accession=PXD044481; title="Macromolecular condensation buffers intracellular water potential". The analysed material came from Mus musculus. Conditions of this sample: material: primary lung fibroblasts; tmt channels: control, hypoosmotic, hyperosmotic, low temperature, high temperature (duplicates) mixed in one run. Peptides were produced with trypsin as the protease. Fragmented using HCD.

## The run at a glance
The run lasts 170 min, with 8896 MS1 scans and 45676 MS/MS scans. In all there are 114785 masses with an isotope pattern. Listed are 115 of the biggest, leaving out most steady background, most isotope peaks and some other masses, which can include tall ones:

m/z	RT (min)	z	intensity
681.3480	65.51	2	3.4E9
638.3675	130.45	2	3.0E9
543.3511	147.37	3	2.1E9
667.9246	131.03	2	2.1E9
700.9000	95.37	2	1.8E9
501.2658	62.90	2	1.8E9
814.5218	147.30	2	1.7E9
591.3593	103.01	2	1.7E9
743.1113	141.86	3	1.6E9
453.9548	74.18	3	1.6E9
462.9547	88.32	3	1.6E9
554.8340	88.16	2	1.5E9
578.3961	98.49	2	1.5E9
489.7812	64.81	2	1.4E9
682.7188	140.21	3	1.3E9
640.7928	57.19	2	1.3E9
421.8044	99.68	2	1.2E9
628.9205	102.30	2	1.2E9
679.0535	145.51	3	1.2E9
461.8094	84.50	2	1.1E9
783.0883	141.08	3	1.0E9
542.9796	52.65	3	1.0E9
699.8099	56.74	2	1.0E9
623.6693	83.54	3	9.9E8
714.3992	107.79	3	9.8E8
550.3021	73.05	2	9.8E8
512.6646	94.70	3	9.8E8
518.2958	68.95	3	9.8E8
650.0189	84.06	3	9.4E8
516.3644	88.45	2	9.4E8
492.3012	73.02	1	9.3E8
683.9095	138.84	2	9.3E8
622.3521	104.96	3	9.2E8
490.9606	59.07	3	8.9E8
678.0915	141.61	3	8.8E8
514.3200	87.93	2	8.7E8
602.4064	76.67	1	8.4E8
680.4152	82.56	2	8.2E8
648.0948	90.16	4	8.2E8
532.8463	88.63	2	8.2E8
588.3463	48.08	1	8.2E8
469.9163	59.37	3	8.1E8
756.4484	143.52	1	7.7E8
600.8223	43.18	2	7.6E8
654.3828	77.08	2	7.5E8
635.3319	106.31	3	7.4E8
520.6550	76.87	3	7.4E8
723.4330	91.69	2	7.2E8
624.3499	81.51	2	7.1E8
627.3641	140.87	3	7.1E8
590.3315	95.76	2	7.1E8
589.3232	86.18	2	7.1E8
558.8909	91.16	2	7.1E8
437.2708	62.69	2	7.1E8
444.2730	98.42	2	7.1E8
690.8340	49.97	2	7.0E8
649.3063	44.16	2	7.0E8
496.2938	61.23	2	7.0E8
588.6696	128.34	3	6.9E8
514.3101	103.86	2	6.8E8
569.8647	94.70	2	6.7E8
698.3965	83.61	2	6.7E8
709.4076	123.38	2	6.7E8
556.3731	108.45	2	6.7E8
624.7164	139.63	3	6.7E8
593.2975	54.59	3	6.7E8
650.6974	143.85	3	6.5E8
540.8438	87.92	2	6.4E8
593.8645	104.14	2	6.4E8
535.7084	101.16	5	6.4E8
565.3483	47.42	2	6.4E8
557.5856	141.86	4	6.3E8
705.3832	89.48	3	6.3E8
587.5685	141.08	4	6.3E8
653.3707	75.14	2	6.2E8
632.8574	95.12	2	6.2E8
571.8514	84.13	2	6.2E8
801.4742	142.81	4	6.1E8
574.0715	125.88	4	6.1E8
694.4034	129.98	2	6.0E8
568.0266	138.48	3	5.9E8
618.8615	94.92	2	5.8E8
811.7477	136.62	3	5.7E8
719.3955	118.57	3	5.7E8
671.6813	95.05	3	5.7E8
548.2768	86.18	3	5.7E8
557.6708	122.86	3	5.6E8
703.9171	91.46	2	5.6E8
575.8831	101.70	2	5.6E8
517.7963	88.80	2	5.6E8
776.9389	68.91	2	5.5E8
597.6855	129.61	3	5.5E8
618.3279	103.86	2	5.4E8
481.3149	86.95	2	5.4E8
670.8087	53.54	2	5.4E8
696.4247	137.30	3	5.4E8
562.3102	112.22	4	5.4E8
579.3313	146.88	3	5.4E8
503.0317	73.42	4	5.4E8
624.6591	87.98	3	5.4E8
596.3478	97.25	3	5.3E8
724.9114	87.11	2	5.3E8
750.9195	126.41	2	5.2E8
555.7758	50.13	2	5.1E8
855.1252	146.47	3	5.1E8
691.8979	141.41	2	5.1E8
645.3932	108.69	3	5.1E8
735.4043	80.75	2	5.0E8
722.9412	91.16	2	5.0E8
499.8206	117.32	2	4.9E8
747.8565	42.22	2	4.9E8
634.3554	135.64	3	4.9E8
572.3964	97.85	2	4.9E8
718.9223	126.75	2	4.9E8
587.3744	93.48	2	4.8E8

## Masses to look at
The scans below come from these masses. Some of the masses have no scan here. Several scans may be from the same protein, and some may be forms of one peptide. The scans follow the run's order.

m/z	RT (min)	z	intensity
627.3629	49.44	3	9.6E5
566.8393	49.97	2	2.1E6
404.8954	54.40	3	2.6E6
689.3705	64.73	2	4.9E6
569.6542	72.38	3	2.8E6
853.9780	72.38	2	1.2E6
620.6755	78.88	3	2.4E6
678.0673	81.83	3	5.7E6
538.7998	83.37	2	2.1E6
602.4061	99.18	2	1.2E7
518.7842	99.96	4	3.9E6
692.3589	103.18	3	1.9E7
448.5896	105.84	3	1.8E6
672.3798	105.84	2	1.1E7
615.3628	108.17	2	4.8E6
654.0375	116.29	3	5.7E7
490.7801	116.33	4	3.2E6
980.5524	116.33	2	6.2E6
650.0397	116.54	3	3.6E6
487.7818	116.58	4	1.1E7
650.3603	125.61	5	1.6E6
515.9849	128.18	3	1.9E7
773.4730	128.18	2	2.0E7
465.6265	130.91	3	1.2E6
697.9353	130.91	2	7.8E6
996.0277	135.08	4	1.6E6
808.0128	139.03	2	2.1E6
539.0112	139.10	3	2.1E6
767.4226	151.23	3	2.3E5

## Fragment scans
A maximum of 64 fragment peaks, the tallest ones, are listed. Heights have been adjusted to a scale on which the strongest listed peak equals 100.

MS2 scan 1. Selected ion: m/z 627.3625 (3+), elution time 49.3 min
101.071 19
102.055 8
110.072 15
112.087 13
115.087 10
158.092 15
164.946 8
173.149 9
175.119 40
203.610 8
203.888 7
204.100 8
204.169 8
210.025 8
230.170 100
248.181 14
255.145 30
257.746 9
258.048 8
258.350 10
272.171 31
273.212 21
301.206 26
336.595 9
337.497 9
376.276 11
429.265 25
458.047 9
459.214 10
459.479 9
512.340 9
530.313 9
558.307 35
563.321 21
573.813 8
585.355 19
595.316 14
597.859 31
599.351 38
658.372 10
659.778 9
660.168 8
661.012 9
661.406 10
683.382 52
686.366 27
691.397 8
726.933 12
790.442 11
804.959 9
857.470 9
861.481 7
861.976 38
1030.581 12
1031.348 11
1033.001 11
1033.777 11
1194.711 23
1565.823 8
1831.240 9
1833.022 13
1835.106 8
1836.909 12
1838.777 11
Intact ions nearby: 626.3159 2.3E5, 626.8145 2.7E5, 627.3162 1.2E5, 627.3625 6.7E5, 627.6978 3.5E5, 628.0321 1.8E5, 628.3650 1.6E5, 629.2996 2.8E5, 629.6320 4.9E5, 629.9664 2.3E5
Best candidate: [TMT6plex]-AQEQPGK[TMT6plex]PSVQPR
Certainty: high
From: Tenascin XB (Tnxb, A0A5F8MPH8)
Assigned peaks: 175.119 [y1], 272.171 [y2], 683.382 [y6], 1194.711 [y9], 597.859 [y9^2], 790.442 [y12^2], 301.206 [b1], 429.265 [b2], 558.307 [b3], 686.366 [b4], 599.351 [b7^2], 691.397 [b9^2], 804.959 [b11^2], 158.092 [y1-17], 255.145 [y2-17], 273.212 [a1], 530.313 [a3], 658.372 [a4], 512.340 [PGK[TMT6plex] internal], 101.071 [imm Q], 102.055 [imm E], 112.087 [imm R-17], 230.170 [intact tag]

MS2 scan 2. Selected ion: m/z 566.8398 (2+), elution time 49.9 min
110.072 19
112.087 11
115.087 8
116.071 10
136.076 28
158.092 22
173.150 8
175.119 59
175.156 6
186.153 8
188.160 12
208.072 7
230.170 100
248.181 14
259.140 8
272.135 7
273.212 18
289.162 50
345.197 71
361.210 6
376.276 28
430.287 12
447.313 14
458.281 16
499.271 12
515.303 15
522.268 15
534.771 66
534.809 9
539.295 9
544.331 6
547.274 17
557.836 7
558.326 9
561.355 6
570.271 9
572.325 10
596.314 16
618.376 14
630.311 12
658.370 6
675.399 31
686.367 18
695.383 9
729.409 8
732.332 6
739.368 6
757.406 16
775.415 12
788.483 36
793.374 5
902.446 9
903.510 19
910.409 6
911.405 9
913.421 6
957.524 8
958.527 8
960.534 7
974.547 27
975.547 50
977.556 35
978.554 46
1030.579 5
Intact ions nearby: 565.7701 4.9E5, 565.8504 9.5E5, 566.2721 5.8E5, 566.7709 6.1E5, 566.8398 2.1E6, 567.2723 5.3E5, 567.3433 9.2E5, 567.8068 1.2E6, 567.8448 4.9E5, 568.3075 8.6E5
Best candidate: [TMT6plex]-DLGGNAK[TMT6plex]
Certainty: high
From: Isocitrate dehydrogenase [NAD] subunit alpha, mitochondrial (Idh3a, Q9D6R2)
Assigned peaks: 376.276 [y1], 447.313 [y2], 561.355 [y3], 618.376 [y4], 675.399 [y5], 788.483 [y6], 345.197 [b1], 458.281 [b2], 515.303 [b3], 572.325 [b4], 686.367 [b5], 757.406 [b6], 544.331 [y3-17], 658.370 [y5-17], 430.287 [a2], 729.409 [a6], 557.836 [p-18^2], 558.326 [p-17^2], 230.170 [intact tag]

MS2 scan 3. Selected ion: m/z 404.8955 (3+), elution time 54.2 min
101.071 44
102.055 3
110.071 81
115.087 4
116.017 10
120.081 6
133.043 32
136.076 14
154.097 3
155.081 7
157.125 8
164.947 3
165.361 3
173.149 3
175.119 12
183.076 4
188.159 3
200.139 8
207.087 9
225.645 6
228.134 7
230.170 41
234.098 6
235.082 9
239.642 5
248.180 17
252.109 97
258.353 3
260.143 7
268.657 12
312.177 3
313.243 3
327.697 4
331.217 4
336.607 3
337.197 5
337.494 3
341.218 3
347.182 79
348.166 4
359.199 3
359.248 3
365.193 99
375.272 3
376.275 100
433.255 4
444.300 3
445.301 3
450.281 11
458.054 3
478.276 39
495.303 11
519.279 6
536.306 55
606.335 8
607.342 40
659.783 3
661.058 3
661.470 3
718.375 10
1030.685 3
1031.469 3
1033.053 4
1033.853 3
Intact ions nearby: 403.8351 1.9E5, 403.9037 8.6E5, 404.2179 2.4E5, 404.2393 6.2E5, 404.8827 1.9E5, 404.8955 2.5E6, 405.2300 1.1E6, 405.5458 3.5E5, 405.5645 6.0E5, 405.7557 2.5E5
Best candidate: HNLLQAC[Carbamidomethyl]K[TMT6plex]
Certainty: high
From: Structural maintenance of chromosomes protein 1A (Smc1a, Q9CU62)
Assigned peaks: 376.275 [y1], 536.306 [y2], 268.657 [y2^2], 607.342 [y3], 252.109 [b2], 365.193 [b3], 478.276 [b4], 239.642 [b4^2], 606.335 [b5], 359.248 [y1-17], 519.279 [y2-17], 260.143 [y2-17^2], 718.375 [y4-17], 234.098 [b2-18], 235.082 [b2-17], 347.182 [b3-18], 348.166 [b3-17], 337.197 [a3], 450.281 [a4], 200.139 [NL-28 internal], 228.134 [NL internal], 341.218 [NLL internal], 101.071 [imm Q], 110.071 [imm H], 133.043 [imm C(cam)], 230.170 [intact tag]

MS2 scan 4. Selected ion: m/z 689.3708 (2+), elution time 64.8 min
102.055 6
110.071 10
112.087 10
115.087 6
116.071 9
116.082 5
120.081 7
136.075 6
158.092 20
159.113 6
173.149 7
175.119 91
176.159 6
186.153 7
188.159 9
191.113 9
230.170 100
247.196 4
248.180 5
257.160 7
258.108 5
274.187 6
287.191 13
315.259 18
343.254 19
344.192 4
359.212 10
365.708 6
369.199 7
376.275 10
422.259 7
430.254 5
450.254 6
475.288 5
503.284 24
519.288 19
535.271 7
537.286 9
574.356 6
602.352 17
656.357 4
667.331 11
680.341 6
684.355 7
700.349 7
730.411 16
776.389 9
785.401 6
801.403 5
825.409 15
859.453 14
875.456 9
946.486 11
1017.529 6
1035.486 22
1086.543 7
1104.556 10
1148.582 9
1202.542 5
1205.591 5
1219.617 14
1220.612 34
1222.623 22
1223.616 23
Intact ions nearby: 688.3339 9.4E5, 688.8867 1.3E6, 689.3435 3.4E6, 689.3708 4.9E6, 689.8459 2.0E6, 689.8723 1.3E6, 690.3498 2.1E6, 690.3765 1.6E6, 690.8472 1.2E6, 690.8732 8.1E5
Best candidate: [TMT6plex]-LC[Carbamidomethyl]VQESASVR
Certainty: high
From: Inositol 1,4,5-trisphosphate-gated calcium channel ITPR1 (Itpr1, P11881)
Assigned peaks: 175.119 [y1], 274.187 [y2], 519.288 [y5], 776.389 [y7], 875.456 [y8], 1035.486 [y9], 343.254 [b1], 503.284 [b2], 602.352 [b3], 730.411 [b4], 859.453 [b5], 946.486 [b6], 1017.529 [b7], 1104.556 [b8], 158.092 [y1-17], 257.160 [y2-17], 344.192 [y3-17], 1086.543 [b8-18], 315.259 [a1], 475.288 [a2], 574.356 [a3], 258.108 [QE internal], 102.055 [imm E], 112.087 [imm R-17], 230.170 [intact tag]

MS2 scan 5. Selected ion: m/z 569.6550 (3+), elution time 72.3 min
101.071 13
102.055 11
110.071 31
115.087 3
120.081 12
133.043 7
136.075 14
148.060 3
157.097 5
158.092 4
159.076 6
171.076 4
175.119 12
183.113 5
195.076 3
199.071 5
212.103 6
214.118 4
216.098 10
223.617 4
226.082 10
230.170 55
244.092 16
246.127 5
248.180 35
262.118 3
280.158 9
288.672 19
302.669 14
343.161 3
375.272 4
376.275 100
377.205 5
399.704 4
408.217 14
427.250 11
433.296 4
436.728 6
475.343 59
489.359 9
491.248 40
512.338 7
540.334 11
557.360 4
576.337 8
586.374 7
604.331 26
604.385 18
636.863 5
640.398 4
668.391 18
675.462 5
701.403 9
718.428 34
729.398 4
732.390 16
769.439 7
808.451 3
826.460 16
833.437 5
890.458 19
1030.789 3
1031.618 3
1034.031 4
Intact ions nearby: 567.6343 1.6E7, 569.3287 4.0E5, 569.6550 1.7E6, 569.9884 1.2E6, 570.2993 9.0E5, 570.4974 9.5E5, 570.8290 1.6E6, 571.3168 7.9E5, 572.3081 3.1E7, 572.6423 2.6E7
Best candidate: [TMT6plex]-M[Oxidation]NLQTGVNEVK[TMT6plex]
Certainty: high
From: Nucleotide exchange factor SIL1 (Sil1, Q9EPK6)
Assigned peaks: 376.275 [y1], 475.343 [y2], 604.385 [y3], 718.428 [y4], 377.205 [b1], 491.248 [b2], 604.331 [b3], 732.390 [b4], 833.437 [b5], 890.458 [b6], 586.374 [y3-18], 701.403 [y4-17], 427.250 [b2-64], 540.334 [b3-64], 668.391 [b4-64], 769.439 [b5-64], 826.460 [b6-64], 576.337 [a3], 157.097 [GV internal], 159.076 [TG internal], 214.118 [VN internal], 216.098 [NE-28 internal], 226.082 [NE-18 internal], 244.092 [NE internal], 343.161 [VNE internal], 101.071 [imm Q], 102.055 [imm E], 230.170 [intact tag]

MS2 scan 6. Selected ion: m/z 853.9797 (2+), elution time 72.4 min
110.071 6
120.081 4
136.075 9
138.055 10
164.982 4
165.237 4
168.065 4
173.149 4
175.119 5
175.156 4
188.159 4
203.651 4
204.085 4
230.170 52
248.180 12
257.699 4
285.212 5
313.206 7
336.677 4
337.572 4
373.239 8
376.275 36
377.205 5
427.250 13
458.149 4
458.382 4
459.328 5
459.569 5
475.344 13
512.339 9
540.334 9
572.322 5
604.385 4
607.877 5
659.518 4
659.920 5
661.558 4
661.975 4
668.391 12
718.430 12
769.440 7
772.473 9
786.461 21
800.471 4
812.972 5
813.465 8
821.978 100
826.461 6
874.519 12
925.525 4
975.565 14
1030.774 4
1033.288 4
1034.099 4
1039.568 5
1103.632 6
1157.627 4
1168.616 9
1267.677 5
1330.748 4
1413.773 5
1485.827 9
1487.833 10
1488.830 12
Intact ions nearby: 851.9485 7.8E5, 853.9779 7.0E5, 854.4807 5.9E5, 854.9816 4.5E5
The same neutral mass as scan 5, at another charge and at about the same time. Shared peaks include scan 5's b1, y1, y2, y3 and y4.
Best candidate: [TMT6plex]-M[Oxidation]NLQTGVNEVK[TMT6plex]
Certainty: high
From: Nucleotide exchange factor SIL1 (Sil1, Q9EPK6)
Assigned peaks: 376.275 [y1], 475.344 [y2], 604.385 [y3], 718.430 [y4], 874.519 [y6], 975.565 [y7], 1103.632 [y8], 1330.748 [y10], 377.205 [b1], 800.471 [y5-17], 427.250 [b2-64], 540.334 [b3-64], 668.391 [b4-64], 769.440 [b5-64], 826.461 [b6-64], 925.525 [b7-64], 1039.568 [b8-64], 1168.616 [b9-64], 1267.677 [b10-64], 821.978 [p-64^2], 230.170 [intact tag]

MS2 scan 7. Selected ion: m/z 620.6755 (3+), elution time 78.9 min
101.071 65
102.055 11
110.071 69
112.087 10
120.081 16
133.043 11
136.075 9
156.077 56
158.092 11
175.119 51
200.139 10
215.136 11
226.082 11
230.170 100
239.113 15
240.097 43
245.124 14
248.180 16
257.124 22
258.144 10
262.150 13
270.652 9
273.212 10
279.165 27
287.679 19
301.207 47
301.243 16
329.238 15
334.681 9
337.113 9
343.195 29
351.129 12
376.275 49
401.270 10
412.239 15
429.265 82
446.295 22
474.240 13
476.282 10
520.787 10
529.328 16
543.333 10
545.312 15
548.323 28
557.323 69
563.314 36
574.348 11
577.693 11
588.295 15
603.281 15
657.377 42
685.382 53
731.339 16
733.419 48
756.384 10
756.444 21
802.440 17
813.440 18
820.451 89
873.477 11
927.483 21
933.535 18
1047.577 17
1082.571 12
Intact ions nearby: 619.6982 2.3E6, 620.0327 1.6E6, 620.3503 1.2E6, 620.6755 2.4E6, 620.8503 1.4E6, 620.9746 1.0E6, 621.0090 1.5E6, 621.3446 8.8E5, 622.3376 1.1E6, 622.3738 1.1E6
Best candidate: [TMT6plex]-AQQQQNLSGLSTLSR
Certainty: high
From: Serine/threonine-protein kinase SMG1 (Smg1, Q8BKX6)
Assigned peaks: 175.119 [y1], 262.150 [y2], 476.282 [y4], 563.314 [y5], 733.419 [y7], 820.451 [y8], 933.535 [y9], 1047.577 [y10], 301.207 [b1], 429.265 [b2], 557.323 [b3], 685.382 [b4], 813.440 [b5], 927.483 [b6], 158.092 [y1-17], 245.124 [y2-17], 802.440 [y8-18], 412.239 [b2-17], 273.212 [a1], 401.270 [a2], 529.328 [a3], 257.124 [QQ internal], 258.144 [LSG internal], 101.071 [imm Q], 112.087 [imm R-17], 230.170 [intact tag]

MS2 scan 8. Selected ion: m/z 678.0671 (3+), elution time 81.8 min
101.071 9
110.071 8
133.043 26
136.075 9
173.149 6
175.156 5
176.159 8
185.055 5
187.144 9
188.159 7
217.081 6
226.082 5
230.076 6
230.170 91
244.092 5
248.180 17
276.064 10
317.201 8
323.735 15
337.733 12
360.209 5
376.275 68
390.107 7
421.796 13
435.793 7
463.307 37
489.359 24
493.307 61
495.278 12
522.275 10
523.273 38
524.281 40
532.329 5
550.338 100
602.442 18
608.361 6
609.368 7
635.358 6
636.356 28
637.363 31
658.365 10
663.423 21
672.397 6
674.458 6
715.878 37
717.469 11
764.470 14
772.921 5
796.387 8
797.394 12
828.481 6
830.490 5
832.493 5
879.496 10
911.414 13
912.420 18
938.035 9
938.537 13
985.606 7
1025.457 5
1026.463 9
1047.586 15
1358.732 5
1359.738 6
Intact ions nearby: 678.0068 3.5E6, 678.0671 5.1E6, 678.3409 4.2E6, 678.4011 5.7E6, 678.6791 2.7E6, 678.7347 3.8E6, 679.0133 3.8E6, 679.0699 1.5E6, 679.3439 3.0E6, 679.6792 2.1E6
Best candidate: [TMT6plex]-SK[TMT6plex]PVDGGTDDIIK[TMT6plex]
Certainty: high
From: GRIP and coiled-coil domain-containing protein 2 (Gcc2, Q8CHG3)
Assigned peaks: 376.275 [y1], 489.359 [y2], 602.442 [y3], 717.469 [y4], 832.493 [y5], 1047.586 [y8], 1358.732 [y11], 317.201 [b1], 674.458 [b2], 337.733 [b2^2], 435.793 [b4^2], 985.606 [b5], 493.307 [b5^2], 658.365 [b9^2], 715.878 [b10^2], 672.397 [p-17^3], 230.076 [DGG internal], 230.170 [intact tag], 1359.738 [y11 iso1]

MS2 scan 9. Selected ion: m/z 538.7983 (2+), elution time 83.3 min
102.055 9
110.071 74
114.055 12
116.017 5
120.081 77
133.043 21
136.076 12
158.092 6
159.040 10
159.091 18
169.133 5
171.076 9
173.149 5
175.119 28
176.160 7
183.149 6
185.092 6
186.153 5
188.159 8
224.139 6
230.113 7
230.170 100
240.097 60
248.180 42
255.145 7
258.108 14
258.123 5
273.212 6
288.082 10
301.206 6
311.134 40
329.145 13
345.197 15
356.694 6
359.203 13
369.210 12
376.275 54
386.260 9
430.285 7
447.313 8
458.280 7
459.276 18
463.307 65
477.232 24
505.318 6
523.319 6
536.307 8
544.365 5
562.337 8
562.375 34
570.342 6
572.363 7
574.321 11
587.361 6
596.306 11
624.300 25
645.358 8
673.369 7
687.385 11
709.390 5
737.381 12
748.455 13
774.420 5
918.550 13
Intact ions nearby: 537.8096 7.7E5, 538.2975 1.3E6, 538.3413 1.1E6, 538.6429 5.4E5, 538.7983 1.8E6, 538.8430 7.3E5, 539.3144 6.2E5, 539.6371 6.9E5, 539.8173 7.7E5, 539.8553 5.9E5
Best candidate: [Acetyl]-AGSAWVSK[TMT6plex]
Certainty: high
From: Isocitrate dehydrogenase [NAD] subunit alpha, mitochondrial (Idh3a, Q9D6R2)
Assigned peaks: 376.275 [y1], 463.307 [y2], 562.375 [y3], 748.455 [y4], 114.055 [b1], 171.076 [b2], 258.108 [b3], 329.145 [b4], 544.365 [y3-18], 240.097 [b3-18], 311.134 [b4-18], 230.113 [a3], 159.091 [imm W], 230.170 [intact tag]

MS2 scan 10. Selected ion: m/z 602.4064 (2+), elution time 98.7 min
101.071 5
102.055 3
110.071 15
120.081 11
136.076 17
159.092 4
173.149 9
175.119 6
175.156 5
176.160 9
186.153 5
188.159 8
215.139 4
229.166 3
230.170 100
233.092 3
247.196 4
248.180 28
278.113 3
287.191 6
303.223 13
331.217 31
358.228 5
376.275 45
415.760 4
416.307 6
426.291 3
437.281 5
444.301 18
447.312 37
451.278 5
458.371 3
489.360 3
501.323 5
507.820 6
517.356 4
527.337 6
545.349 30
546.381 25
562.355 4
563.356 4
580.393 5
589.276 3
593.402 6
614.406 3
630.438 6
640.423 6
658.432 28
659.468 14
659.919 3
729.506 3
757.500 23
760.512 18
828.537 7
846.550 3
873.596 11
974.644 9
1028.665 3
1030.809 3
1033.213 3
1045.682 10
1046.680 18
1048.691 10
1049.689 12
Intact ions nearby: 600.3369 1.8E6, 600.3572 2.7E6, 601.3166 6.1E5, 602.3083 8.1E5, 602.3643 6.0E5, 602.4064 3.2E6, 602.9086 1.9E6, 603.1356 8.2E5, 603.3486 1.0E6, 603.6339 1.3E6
Best candidate: [TMT6plex]-TLTLVAK[TMT6plex]
Certainty: high
From: Ras GTPase-activating protein 1 (Rasa1, E9PYG6)
Assigned peaks: 376.275 [y1], 447.312 [y2], 546.381 [y3], 659.468 [y4], 760.512 [y5], 873.596 [y6], 331.217 [b1], 444.301 [b2], 545.349 [b3], 658.432 [b4], 757.500 [b5], 828.537 [b6], 426.291 [b2-18], 527.337 [b3-18], 640.423 [b4-18], 303.223 [a1], 416.307 [a2], 517.356 [a3], 630.438 [a4], 729.506 [a5], 593.402 [p-18^2], 215.139 [LT internal], 230.170 [intact tag]

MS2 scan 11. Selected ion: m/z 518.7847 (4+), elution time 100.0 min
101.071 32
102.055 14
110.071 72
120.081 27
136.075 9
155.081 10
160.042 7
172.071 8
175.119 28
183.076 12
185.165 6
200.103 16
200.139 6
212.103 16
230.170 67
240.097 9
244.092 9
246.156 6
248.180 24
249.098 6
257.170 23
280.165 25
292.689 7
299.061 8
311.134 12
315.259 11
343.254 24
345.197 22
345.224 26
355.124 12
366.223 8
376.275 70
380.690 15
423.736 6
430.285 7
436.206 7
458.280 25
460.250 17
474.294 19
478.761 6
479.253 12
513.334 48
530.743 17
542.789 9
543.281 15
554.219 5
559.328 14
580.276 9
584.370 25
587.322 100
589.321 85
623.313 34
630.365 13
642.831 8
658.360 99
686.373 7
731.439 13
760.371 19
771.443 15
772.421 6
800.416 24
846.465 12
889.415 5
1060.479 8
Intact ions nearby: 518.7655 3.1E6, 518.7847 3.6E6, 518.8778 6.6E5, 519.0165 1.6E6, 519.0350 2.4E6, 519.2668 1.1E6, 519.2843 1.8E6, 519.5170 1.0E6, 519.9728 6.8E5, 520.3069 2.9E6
Best candidate: [TMT6plex]-DLEALQAQQDFAHK[TMT6plex]
Certainty: high
From: GRIP and coiled-coil domain-containing protein 2 (Gcc2, Q8CHG3)
Assigned peaks: 376.275 [y1], 513.334 [y2], 257.170 [y2^2], 584.370 [y3], 292.689 [y3^2], 731.439 [y4], 366.223 [y4^2], 846.465 [y5], 423.736 [y5^2], 345.197 [b1], 458.280 [b2], 587.322 [b3], 658.360 [b4], 771.443 [b5], 478.761 [y6-18^2], 479.253 [y6-17^2], 542.789 [y7-18^2], 543.281 [y7-17^2], 642.831 [y9-17^2], 430.285 [a2], 559.328 [a3], 630.365 [a4], 200.103 [QA internal], 244.092 [QD internal], 101.071 [imm Q], 102.055 [imm E], 110.071 [imm H], 120.081 [imm F], 230.170 [intact tag]
Likely interfering peptide: [TMT6plex]-IMDPNIVGNEHYDVAR, 4+, precursor 518.77. Ions: 175.119 [y1], 246.156 [y2], 345.224 [y3], 460.250 [y4], 474.294 [b2], 589.321 [b3], 623.313 [y5], 686.373 [b4], 760.371 [y6], 800.416 [b5], 889.415 [y7], 1060.479 [y9]

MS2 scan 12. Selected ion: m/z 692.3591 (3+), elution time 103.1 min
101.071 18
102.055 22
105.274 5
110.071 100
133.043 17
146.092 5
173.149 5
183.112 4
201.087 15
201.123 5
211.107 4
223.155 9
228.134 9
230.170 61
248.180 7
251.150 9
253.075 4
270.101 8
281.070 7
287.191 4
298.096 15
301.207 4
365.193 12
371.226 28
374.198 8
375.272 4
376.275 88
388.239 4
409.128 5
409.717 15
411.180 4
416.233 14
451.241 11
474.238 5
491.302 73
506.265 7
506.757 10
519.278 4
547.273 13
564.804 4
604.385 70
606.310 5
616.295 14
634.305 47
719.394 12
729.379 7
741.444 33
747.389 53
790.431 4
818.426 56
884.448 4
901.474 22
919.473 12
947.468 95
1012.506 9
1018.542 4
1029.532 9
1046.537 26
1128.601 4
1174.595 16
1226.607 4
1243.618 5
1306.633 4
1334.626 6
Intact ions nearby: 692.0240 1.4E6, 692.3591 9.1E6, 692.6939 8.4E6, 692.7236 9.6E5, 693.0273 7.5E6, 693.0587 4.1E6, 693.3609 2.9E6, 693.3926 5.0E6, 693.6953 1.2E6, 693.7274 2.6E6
Best candidate: [TMT6plex]-GEMSLAEVQC[Carbamidomethyl]HLDK[TMT6plex]
Certainty: high
From: Inositol 1,4,5-trisphosphate-gated calcium channel ITPR1 (Itpr1, P11881)
Assigned peaks: 376.275 [y1], 491.302 [y2], 604.385 [y3], 741.444 [y4], 371.226 [y4^2], 901.474 [y5], 451.241 [y5^2], 1029.532 [y6], 1128.601 [y7], 564.804 [y7^2], 287.191 [b1], 416.233 [b2], 547.273 [b3], 634.305 [b4], 747.389 [b5], 818.426 [b6], 947.468 [b7], 1046.537 [b8], 1174.595 [b9], 1334.626 [b10], 884.448 [y5-17], 1012.506 [y6-17], 506.265 [y6-18^2], 506.757 [y6-17^2], 616.295 [b4-18], 729.379 [b5-18], 388.239 [a2], 519.278 [a3], 606.310 [a4], 719.394 [a5], 790.431 [a6], 919.473 [a7], 1018.542 [a8], 1306.633 [a10], 183.112 [SL-18 internal], 201.087 [AE internal], 201.123 [SL internal], 223.155 [HL-28 internal], 228.134 [VQ internal], 251.150 [HL internal], 270.101 [C[Carbamidomethyl]H-28 internal], 298.096 [C[Carbamidomethyl]H internal], 411.180 [C[Carbamidomethyl]HL internal], 101.071 [imm Q], 102.055 [imm E], 110.071 [imm H], 133.043 [imm C(cam)], 230.170 [intact tag]

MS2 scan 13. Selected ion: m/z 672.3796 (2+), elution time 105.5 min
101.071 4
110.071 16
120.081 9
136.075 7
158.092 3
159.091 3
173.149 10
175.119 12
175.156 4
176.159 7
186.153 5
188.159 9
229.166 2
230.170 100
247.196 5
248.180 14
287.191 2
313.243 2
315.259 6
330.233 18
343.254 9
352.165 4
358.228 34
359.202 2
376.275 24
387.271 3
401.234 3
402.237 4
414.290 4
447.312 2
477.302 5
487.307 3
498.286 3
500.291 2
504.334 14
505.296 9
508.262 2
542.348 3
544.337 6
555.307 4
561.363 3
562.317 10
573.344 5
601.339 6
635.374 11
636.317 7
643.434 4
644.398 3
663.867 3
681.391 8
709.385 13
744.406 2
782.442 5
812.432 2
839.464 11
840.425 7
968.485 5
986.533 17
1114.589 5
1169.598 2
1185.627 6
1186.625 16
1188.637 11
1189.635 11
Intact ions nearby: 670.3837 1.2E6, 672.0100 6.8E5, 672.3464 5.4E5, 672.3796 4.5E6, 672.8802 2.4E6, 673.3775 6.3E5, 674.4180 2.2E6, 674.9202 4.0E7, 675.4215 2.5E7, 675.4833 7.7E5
Best candidate: [TMT6plex]-QFGFMQK[TMT6plex]
Certainty: high
From: Inositol 1,4,5-trisphosphate-gated calcium channel ITPR1 (Itpr1, P11881)
Assigned peaks: 376.275 [y1], 504.334 [y2], 635.374 [y3], 782.442 [y4], 839.464 [y5], 986.533 [y6], 358.228 [b1], 505.296 [b2], 562.317 [b3], 709.385 [b4], 840.425 [b5], 968.485 [b6], 487.307 [y2-17], 330.233 [a1], 477.302 [a2], 681.391 [a4], 812.432 [a5], 663.867 [p-17^2], 352.165 [FGF internal], 101.071 [imm Q], 120.081 [imm F], 230.170 [intact tag]

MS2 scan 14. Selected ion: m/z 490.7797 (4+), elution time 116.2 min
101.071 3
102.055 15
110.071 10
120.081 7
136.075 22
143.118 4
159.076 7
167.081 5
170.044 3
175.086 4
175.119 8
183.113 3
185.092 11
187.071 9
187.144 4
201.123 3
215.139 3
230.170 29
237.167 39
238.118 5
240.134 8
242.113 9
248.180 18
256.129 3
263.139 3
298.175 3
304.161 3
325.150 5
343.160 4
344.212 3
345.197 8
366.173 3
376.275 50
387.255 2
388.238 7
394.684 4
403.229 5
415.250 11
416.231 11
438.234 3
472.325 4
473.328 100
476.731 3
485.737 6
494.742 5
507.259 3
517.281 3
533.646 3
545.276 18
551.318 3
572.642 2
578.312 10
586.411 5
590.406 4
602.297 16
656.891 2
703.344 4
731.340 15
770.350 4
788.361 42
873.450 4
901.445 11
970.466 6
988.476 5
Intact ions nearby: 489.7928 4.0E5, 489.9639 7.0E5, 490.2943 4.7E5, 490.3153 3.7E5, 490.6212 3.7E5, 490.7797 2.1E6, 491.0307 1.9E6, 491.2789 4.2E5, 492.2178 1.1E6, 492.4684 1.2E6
Best candidate: [TMT6plex]-DAEGEGLSATTLLPK[TMT6plex]
Certainty: high
From: Prenylated Rab acceptor protein 1 (Rabac1, Q9Z0S9)
Assigned peaks: 376.275 [y1], 473.328 [y2], 237.167 [y2^2], 586.411 [y3], 345.197 [b1], 416.231 [b2], 545.276 [b3], 602.297 [b4], 731.340 [b5], 788.361 [b6], 901.445 [b7], 988.476 [b8], 770.350 [b6-18], 970.466 [b8-18], 388.238 [a2], 517.281 [a3], 703.344 [a5], 873.450 [a7], 159.076 [SA internal], 183.113 [LS-18 internal], 187.071 [EG internal], 187.144 [TL-28 internal], 201.123 [LS internal], 215.139 [TL internal], 102.055 [imm E], 230.170 [intact tag]

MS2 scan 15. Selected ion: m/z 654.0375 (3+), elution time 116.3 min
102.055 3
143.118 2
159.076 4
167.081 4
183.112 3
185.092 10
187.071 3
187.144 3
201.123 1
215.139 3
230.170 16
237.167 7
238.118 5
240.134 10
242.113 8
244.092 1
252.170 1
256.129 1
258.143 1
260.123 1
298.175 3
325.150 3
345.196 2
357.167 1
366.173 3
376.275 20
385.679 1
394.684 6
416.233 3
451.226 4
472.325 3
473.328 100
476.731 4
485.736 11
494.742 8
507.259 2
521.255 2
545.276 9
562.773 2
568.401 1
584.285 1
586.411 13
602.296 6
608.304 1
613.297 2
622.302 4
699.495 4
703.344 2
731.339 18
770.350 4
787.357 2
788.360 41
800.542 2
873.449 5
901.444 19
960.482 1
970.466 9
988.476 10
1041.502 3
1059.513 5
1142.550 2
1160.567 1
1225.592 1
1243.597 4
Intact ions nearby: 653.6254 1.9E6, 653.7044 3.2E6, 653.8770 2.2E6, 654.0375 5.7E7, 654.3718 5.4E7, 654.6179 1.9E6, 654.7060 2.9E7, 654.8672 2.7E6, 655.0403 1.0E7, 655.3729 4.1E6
Same neutral mass as scan 14, in a different charge state and at about the same time. Recurring here: scan 14's b5, b6, b7, b8, y1, y2, y2^2 and y3.
Best candidate: [TMT6plex]-DAEGEGLSATTLLPK[TMT6plex]
Certainty: high
From: Prenylated Rab acceptor protein 1 (Rabac1, Q9Z0S9)
Assigned peaks: 376.275 [y1], 473.328 [y2], 237.167 [y2^2], 586.411 [y3], 699.495 [y4], 800.542 [y5], 345.196 [b1], 416.233 [b2], 545.276 [b3], 602.296 [b4], 731.339 [b5], 788.360 [b6], 901.444 [b7], 988.476 [b8], 1059.513 [b9], 1160.567 [b10], 568.401 [y3-18], 584.285 [b4-18], 770.350 [b6-18], 970.466 [b8-18], 1041.502 [b9-18], 1142.550 [b10-18], 1243.597 [b11-18], 703.344 [a5], 873.449 [a7], 960.482 [a8], 159.076 [SA internal], 183.112 [LS-18 internal], 187.071 [EG internal], 187.144 [TL-28 internal], 201.123 [LS internal], 215.139 [TL internal], 240.134 [GLS-18 internal], 242.113 [SAT-18 internal], 244.092 [GEG internal], 258.143 [GLS internal], 260.123 [SAT internal], 102.055 [imm E], 230.170 [intact tag]

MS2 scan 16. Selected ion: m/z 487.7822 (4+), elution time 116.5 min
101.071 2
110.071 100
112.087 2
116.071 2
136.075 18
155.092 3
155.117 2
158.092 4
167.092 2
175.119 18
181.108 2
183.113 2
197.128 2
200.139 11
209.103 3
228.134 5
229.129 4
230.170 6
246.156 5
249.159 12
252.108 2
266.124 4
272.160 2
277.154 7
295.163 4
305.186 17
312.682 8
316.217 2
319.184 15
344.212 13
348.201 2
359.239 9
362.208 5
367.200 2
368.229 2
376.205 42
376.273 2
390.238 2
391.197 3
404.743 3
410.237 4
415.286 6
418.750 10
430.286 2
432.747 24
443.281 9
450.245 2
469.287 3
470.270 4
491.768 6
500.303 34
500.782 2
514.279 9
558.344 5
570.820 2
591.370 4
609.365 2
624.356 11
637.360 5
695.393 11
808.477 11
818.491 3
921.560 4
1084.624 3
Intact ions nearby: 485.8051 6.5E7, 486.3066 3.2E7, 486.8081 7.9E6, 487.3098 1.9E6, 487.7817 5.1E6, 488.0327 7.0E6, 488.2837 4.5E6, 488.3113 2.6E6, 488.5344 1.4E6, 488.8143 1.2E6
Best candidate: [TMT6plex]-NVGHNIYILAHQLAR
Certainty: high
From: Inositol 1,4,5-trisphosphate-gated calcium channel ITPR1 (Itpr1, P11881)
Assigned peaks: 175.119 [y1], 246.156 [y2], 359.239 [y3], 624.356 [y5], 312.682 [y5^2], 695.393 [y6], 348.201 [y6^2], 808.477 [y7], 404.743 [y7^2], 921.560 [y8], 1084.624 [y9], 344.212 [b1], 443.281 [b2], 500.303 [b3], 637.360 [b4], 319.184 [b4^2], 376.205 [b5^2], 432.747 [b6^2], 514.279 [b7^2], 570.820 [b8^2], 158.092 [y1-17], 229.129 [y2-17], 469.287 [y4-18], 470.270 [y4-17], 367.200 [b5-18^2], 316.217 [a1], 415.286 [a2], 609.365 [a4], 181.108 [AH-28 internal], 200.139 [NI-28 internal], 209.103 [AH internal], 228.134 [NI internal], 249.159 [IY-28 internal], 252.108 [HN internal], 266.124 [HQ internal], 277.154 [IY internal], 390.238 [IYI internal], 391.197 [NIY internal], 450.245 [LAHQ internal], 101.071 [imm Q], 110.071 [imm H], 112.087 [imm R-17], 136.075 [imm Y], 230.170 [intact tag]

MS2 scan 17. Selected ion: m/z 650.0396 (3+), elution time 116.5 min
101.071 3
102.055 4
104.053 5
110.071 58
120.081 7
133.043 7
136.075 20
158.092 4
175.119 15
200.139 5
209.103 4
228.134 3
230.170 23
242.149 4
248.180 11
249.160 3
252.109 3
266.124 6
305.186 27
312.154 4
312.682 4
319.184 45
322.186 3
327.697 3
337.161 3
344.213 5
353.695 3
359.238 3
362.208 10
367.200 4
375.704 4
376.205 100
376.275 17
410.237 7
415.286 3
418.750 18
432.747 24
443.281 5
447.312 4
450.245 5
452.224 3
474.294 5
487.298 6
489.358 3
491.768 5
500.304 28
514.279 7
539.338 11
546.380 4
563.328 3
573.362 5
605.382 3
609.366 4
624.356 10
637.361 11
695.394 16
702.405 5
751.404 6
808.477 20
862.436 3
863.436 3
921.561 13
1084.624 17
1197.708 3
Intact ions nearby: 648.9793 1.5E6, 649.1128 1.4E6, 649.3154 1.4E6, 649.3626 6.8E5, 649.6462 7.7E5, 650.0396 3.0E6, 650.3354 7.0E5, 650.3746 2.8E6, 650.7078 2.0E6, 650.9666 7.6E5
Same neutral mass as scan 16, at another charge and at about the same time. Shared peaks include scan 16's y1, y3, y5, y5^2, y6, y7, y8 and y9.
Best candidate: [TMT6plex]-NVGHNIYILAHQLAR
Certainty: high
From: Inositol 1,4,5-trisphosphate-gated calcium channel ITPR1 (Itpr1, P11881)
Assigned peaks: 175.119 [y1], 359.238 [y3], 487.298 [y4], 624.356 [y5], 312.682 [y5^2], 695.394 [y6], 808.477 [y7], 921.561 [y8], 1084.624 [y9], 1197.708 [y10], 344.213 [b1], 443.281 [b2], 500.304 [b3], 637.361 [b4], 319.184 [b4^2], 751.404 [b5], 376.205 [b5^2], 432.747 [b6^2], 514.279 [b7^2], 158.092 [y1-17], 367.200 [b5-18^2], 415.286 [a2], 609.366 [a4], 200.139 [NI-28 internal], 209.103 [AH internal], 228.134 [NI internal], 242.149 [QL internal], 252.109 [HN internal], 266.124 [HQ internal], 322.186 [LAH internal], 337.161 [AHQ internal], 450.245 [LAHQ internal], 101.071 [imm Q], 110.071 [imm H], 136.075 [imm Y], 230.170 [intact tag]

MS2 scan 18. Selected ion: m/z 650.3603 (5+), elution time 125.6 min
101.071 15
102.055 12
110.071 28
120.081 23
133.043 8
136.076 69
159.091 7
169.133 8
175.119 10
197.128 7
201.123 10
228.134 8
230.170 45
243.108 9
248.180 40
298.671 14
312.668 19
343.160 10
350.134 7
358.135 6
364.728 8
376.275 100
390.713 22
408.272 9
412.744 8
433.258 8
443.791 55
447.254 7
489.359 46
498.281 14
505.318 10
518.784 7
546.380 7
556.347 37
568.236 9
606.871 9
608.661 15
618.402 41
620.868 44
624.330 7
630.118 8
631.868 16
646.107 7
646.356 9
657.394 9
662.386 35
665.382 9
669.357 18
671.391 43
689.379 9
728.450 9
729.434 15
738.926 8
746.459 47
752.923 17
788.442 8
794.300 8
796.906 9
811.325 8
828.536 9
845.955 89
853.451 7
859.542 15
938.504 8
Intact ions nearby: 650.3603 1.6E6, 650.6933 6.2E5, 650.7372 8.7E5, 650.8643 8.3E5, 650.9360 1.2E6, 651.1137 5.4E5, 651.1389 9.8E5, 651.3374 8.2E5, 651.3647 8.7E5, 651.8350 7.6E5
Best candidate: [TMT6plex]-VEK[TMT6plex]APQETYADIGGLDNQIQEIK[TMT6plex] with an M+1 precursor
Certainty: medium
Could also be: [TMT6plex]-VEK[TMT6plex]APQETYADIGGLDN[Deamidated]QIQEIK[TMT6plex], very low
Either deamidation, or the instrument picked a heavier isotope.
From: 26S proteasome regulatory subunit 4 (Psmc1, P62192)
Assigned peaks, assuming the first: 376.275 [y1], 489.359 [y2], 618.402 [y3], 746.459 [y4], 859.542 [y5], 665.382 [y9^2], 408.272 [b3^2], 443.791 [b4^2], 556.347 [b6^2], 620.868 [b7^2], 671.391 [b8^2], 752.923 [b9^2], 788.442 [b10^2], 845.955 [b11^2], 728.450 [y4-18], 729.434 [y4-17], 364.728 [y4-18^2], 662.386 [b8-18^2], 228.134 [IGG internal], 243.108 [NQ internal], 343.160 [LDN internal], 350.134 [YAD internal], 358.135 [DNQ internal], 101.071 [imm Q], 102.055 [imm E], 136.076 [imm Y], 230.170 [intact tag]

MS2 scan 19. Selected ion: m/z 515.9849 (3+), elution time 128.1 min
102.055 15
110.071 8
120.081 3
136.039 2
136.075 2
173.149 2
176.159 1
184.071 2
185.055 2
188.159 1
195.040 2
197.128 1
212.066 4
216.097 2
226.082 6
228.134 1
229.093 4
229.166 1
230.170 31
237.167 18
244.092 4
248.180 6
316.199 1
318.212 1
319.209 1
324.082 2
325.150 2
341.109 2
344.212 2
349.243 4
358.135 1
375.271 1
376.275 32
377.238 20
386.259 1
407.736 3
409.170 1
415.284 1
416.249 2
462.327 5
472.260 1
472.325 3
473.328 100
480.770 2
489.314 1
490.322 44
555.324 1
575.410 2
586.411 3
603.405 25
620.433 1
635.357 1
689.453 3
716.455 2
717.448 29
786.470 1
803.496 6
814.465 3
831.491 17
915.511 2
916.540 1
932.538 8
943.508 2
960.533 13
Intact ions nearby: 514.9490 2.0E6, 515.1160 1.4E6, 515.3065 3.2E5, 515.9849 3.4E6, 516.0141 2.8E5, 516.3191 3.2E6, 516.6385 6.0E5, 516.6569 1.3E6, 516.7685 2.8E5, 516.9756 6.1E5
Best candidate: [TMT6plex]-FLLNNEIPK[TMT6plex]
Certainty: high
From: Caspase-8 (Casp8, O89110)
Assigned peaks: 376.275 [y1], 473.328 [y2], 237.167 [y2^2], 586.411 [y3], 377.238 [b1], 490.322 [b2], 603.405 [b3], 717.448 [b4], 831.491 [b5], 960.533 [b6], 814.465 [b5-17], 943.508 [b6-17], 349.243 [a1], 462.327 [a2], 575.410 [a3], 689.453 [a4], 803.496 [a5], 932.538 [a6], 216.097 [NE-28 internal], 226.082 [NE-18 internal], 228.134 [LN internal], 229.093 [NN internal], 244.092 [NE internal], 358.135 [NNE internal], 102.055 [imm E], 120.081 [imm F], 230.170 [intact tag]

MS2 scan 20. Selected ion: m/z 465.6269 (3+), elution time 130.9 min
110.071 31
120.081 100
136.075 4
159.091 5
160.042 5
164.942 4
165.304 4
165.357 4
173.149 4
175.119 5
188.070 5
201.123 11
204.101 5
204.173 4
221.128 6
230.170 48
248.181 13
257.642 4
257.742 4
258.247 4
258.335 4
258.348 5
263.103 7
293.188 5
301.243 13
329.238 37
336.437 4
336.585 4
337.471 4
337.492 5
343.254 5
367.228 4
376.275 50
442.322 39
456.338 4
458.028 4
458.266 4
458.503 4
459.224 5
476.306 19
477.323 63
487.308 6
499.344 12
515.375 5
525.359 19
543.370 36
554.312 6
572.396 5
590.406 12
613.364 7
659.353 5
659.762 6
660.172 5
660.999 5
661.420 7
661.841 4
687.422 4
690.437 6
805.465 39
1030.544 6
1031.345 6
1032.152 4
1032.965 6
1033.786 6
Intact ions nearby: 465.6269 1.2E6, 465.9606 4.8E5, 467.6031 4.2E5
Best candidate: [TMT6plex]-VLTFDLTK[TMT6plex]
Certainty: high
From: Structural maintenance of chromosomes protein 1A (Smc1a, Q9CU62)
Assigned peaks: 376.275 [y1], 477.323 [y2], 590.406 [y3], 329.238 [b1], 442.322 [b2], 543.370 [b3], 690.437 [b4], 805.465 [b5], 572.396 [y3-18], 687.422 [y4-18], 525.359 [b3-18], 301.243 [a1], 515.375 [a3], 263.103 [FD internal], 120.081 [imm F], 230.170 [intact tag]

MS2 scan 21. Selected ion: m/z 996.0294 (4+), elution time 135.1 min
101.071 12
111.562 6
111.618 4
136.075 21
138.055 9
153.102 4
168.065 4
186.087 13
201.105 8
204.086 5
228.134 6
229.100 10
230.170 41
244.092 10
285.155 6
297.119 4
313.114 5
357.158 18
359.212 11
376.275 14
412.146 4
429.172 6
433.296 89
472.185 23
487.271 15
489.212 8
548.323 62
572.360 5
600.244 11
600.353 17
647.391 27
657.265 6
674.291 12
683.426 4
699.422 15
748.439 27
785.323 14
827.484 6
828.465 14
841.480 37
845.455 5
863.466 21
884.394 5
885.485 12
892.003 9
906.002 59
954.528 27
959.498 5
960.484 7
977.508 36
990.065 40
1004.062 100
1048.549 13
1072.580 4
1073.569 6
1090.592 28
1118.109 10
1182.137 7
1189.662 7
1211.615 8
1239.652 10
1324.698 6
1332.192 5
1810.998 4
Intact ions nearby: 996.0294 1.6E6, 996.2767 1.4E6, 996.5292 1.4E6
Best candidate: [TMT6plex]-EQIVEGYYLK[TMT6plex]EPVPMQDQGQVLNDTVDGK[TMT6plex] with an M+1 precursor
Certainty: high
From: Ras GTPase-activating protein 1 (Rasa1, E9PYG6)
Assigned peaks: 376.275 [y1], 433.296 [y2], 548.323 [y3], 647.391 [y4], 748.439 [y5], 863.466 [y6], 977.508 [y7], 1090.592 [y8], 1189.662 [y9], 359.212 [b1], 487.271 [b2], 600.353 [b3], 699.422 [b4], 828.465 [b5], 885.485 [b6], 1048.549 [b7], 1211.615 [b8], 1324.698 [b9], 841.480 [b10^2], 1810.998 [b11], 906.002 [b11^2], 954.528 [b12^2], 1004.062 [b13^2], 1118.109 [b15^2], 1182.137 [b16^2], 1239.652 [b17^2], 1332.192 [b19^2], 845.455 [y6-18], 959.498 [y7-18], 960.484 [y7-17], 1072.580 [y8-18], 1073.569 [y8-17], 572.360 [a3], 186.087 [QG internal], 201.105 [PM-28 internal], 228.134 [QV internal], 229.100 [PM internal], 244.092 [QD internal], 285.155 [GQV internal], 357.158 [PMQ internal], 429.172 [QDQG internal], 472.185 [PMQD internal], 600.244 [PMQDQ internal], 657.265 [PMQDQG internal], 683.426 [K[TMT6plex]EPV internal], 101.071 [imm Q], 136.075 [imm Y], 230.170 [intact tag]

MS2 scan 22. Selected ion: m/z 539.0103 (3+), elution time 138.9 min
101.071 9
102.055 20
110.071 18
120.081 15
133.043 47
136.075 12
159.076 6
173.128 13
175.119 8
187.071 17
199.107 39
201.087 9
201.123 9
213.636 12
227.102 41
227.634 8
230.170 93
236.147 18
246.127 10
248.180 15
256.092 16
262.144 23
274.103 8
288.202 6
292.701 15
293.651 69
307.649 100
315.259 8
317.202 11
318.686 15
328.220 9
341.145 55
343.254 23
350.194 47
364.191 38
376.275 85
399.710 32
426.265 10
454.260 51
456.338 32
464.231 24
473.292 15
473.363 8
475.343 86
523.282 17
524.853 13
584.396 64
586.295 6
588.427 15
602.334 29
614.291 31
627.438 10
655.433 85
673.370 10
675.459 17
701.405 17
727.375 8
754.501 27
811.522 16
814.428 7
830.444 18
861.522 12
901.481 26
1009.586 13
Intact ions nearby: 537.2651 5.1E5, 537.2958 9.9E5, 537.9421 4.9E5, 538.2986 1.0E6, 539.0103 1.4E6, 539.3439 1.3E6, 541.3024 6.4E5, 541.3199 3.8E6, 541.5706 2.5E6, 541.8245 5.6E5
Best candidate: [TMT6plex]-LIQAVGESLVK[TMT6plex]
Certainty: high
From: GRIP and coiled-coil domain-containing protein 2 (Gcc2, Q8CHG3)
Assigned peaks: 376.275 [y1], 475.343 [y2], 588.427 [y3], 675.459 [y4], 861.522 [y6], 343.254 [b1], 456.338 [b2], 584.396 [b3], 655.433 [b4], 754.501 [b5], 811.522 [b6], 1009.586 [b8-18], 315.259 [a1], 627.438 [a4], 256.092 [GES-18 internal], 274.103 [GES internal], 101.071 [imm Q], 102.055 [imm E], 230.170 [intact tag]

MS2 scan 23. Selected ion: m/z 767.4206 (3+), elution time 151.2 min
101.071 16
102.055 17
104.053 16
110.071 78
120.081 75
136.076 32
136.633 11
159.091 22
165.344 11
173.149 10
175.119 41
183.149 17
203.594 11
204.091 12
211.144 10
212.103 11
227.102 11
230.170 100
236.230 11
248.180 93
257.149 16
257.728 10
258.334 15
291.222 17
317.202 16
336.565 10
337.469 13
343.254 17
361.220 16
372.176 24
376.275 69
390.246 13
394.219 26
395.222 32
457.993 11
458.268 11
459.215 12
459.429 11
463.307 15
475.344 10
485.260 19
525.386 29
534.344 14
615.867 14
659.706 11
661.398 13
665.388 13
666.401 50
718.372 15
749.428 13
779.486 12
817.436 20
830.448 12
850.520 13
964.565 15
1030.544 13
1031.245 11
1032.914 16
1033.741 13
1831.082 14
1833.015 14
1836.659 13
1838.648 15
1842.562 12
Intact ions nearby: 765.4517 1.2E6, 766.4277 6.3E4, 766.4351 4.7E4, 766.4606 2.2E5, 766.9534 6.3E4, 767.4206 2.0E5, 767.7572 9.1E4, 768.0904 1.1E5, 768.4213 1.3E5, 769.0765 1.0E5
Best candidate: [TMT6plex]-LPPEIANFMQLVELDVSR
Certainty: high
From: Leucine-rich repeat-containing protein 1 (Lrrc1, Q80VQ1)
Assigned peaks: 175.119 [y1], 361.220 [y3], 718.372 [y6], 817.436 [y7], 343.254 [b1], 666.401 [b4], 779.486 [b5], 850.520 [b6], 964.565 [b7], 459.215 [y4-17], 101.071 [imm Q], 102.055 [imm E], 104.053 [imm M], 120.081 [imm F], 230.170 [intact tag]

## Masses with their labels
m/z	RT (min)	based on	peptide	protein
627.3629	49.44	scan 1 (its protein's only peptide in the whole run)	[TMT6plex]-AQEQPGK[TMT6plex]PSVQPR	Tnxb (rests on one peptide)
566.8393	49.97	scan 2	[TMT6plex]-DLGGNAK[TMT6plex]	Idh3a
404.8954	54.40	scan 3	HNLLQAC[Carbamidomethyl]K[TMT6plex]	Smc1a
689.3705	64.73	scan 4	[TMT6plex]-LC[Carbamidomethyl]VQESASVR	Itpr1
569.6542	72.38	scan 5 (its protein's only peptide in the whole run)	[TMT6plex]-M[Oxidation]NLQTGVNEVK[TMT6plex]	Sil1 (rests on one peptide)
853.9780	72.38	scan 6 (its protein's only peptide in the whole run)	[TMT6plex]-M[Oxidation]NLQTGVNEVK[TMT6plex]	Sil1 (rests on one peptide)
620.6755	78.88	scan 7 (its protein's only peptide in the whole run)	[TMT6plex]-AQQQQNLSGLSTLSR	Smg1 (rests on one peptide)
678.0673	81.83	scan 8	[TMT6plex]-SK[TMT6plex]PVDGGTDDIIK[TMT6plex]	Gcc2
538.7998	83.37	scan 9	[Acetyl]-AGSAWVSK[TMT6plex]	Idh3a
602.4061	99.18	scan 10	[TMT6plex]-TLTLVAK[TMT6plex]	Rasa1
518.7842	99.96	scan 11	[TMT6plex]-DLEALQAQQDFAHK[TMT6plex]	Gcc2
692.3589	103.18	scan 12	[TMT6plex]-GEMSLAEVQC[Carbamidomethyl]HLDK[TMT6plex]	Itpr1
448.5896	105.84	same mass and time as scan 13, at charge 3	[TMT6plex]-QFGFMQK[TMT6plex]	Itpr1
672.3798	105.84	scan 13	[TMT6plex]-QFGFMQK[TMT6plex]	Itpr1
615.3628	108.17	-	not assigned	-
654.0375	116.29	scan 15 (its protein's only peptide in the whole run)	[TMT6plex]-DAEGEGLSATTLLPK[TMT6plex]	Rabac1 (rests on one peptide)
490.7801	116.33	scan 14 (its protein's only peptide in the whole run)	[TMT6plex]-DAEGEGLSATTLLPK[TMT6plex]	Rabac1 (rests on one peptide)
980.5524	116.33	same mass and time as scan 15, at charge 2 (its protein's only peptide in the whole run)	[TMT6plex]-DAEGEGLSATTLLPK[TMT6plex]	Rabac1 (rests on one peptide)
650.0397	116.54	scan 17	[TMT6plex]-NVGHNIYILAHQLAR	Itpr1
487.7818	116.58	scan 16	[TMT6plex]-NVGHNIYILAHQLAR	Itpr1
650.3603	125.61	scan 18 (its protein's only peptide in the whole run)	[TMT6plex]-VEK[TMT6plex]APQETYADIGGLDNQIQEIK[TMT6plex] with an M+1 precursor (uncertain)	Psmc1 (rests on one peptide)
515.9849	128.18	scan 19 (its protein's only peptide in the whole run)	[TMT6plex]-FLLNNEIPK[TMT6plex]	Casp8 (rests on one peptide)
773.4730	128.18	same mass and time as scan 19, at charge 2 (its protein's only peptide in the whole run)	[TMT6plex]-FLLNNEIPK[TMT6plex]	Casp8 (rests on one peptide)
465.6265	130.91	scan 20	[TMT6plex]-VLTFDLTK[TMT6plex]	Smc1a
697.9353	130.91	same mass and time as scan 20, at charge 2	[TMT6plex]-VLTFDLTK[TMT6plex]	Smc1a
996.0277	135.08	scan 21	[TMT6plex]-EQIVEGYYLK[TMT6plex]EPVPMQDQGQVLNDTVDGK[TMT6plex] with an M+1 precursor	Rasa1
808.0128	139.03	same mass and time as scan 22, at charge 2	[TMT6plex]-LIQAVGESLVK[TMT6plex]	Gcc2
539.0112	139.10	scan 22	[TMT6plex]-LIQAVGESLVK[TMT6plex]	Gcc2
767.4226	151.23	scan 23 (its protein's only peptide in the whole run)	[TMT6plex]-LPPEIANFMQLVELDVSR	Lrrc1 (rests on one peptide)

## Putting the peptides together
- Scans 2 and 9: 2 peptides of Isocitrate dehydrogenase [NAD] subunit alpha, mitochondrial (Idh3a, Q9D6R2). These scans cover residues 2-9 and 344-350 of its 366 residues.
- Scans 3 and 20: 2 peptides of Structural maintenance of chromosomes protein 1A (Smc1a, Q9CU62). These scans cover residues 927-934 and 1215-1222 of its 1233 residues.
- Scans 4, 12, 13, 16 and 17: 4 peptides of Inositol 1,4,5-trisphosphate-gated calcium channel ITPR1 (Itpr1, P11881). These scans cover residues 577-583, 1186-1195, 1787-1800 and 2150-2164 of its 2749 residues.
- Scans 8, 11 and 22: 3 peptides of GRIP and coiled-coil domain-containing protein 2 (Gcc2, Q8CHG3). These scans cover residues 59-71, 699-712 and 773-783 of its 1680 residues.
- Scans 10 and 21: 2 peptides of Ras GTPase-activating protein 1 (Rasa1, E9PYG6). These scans cover residues 420-448 and 920-926 of its 1038 residues.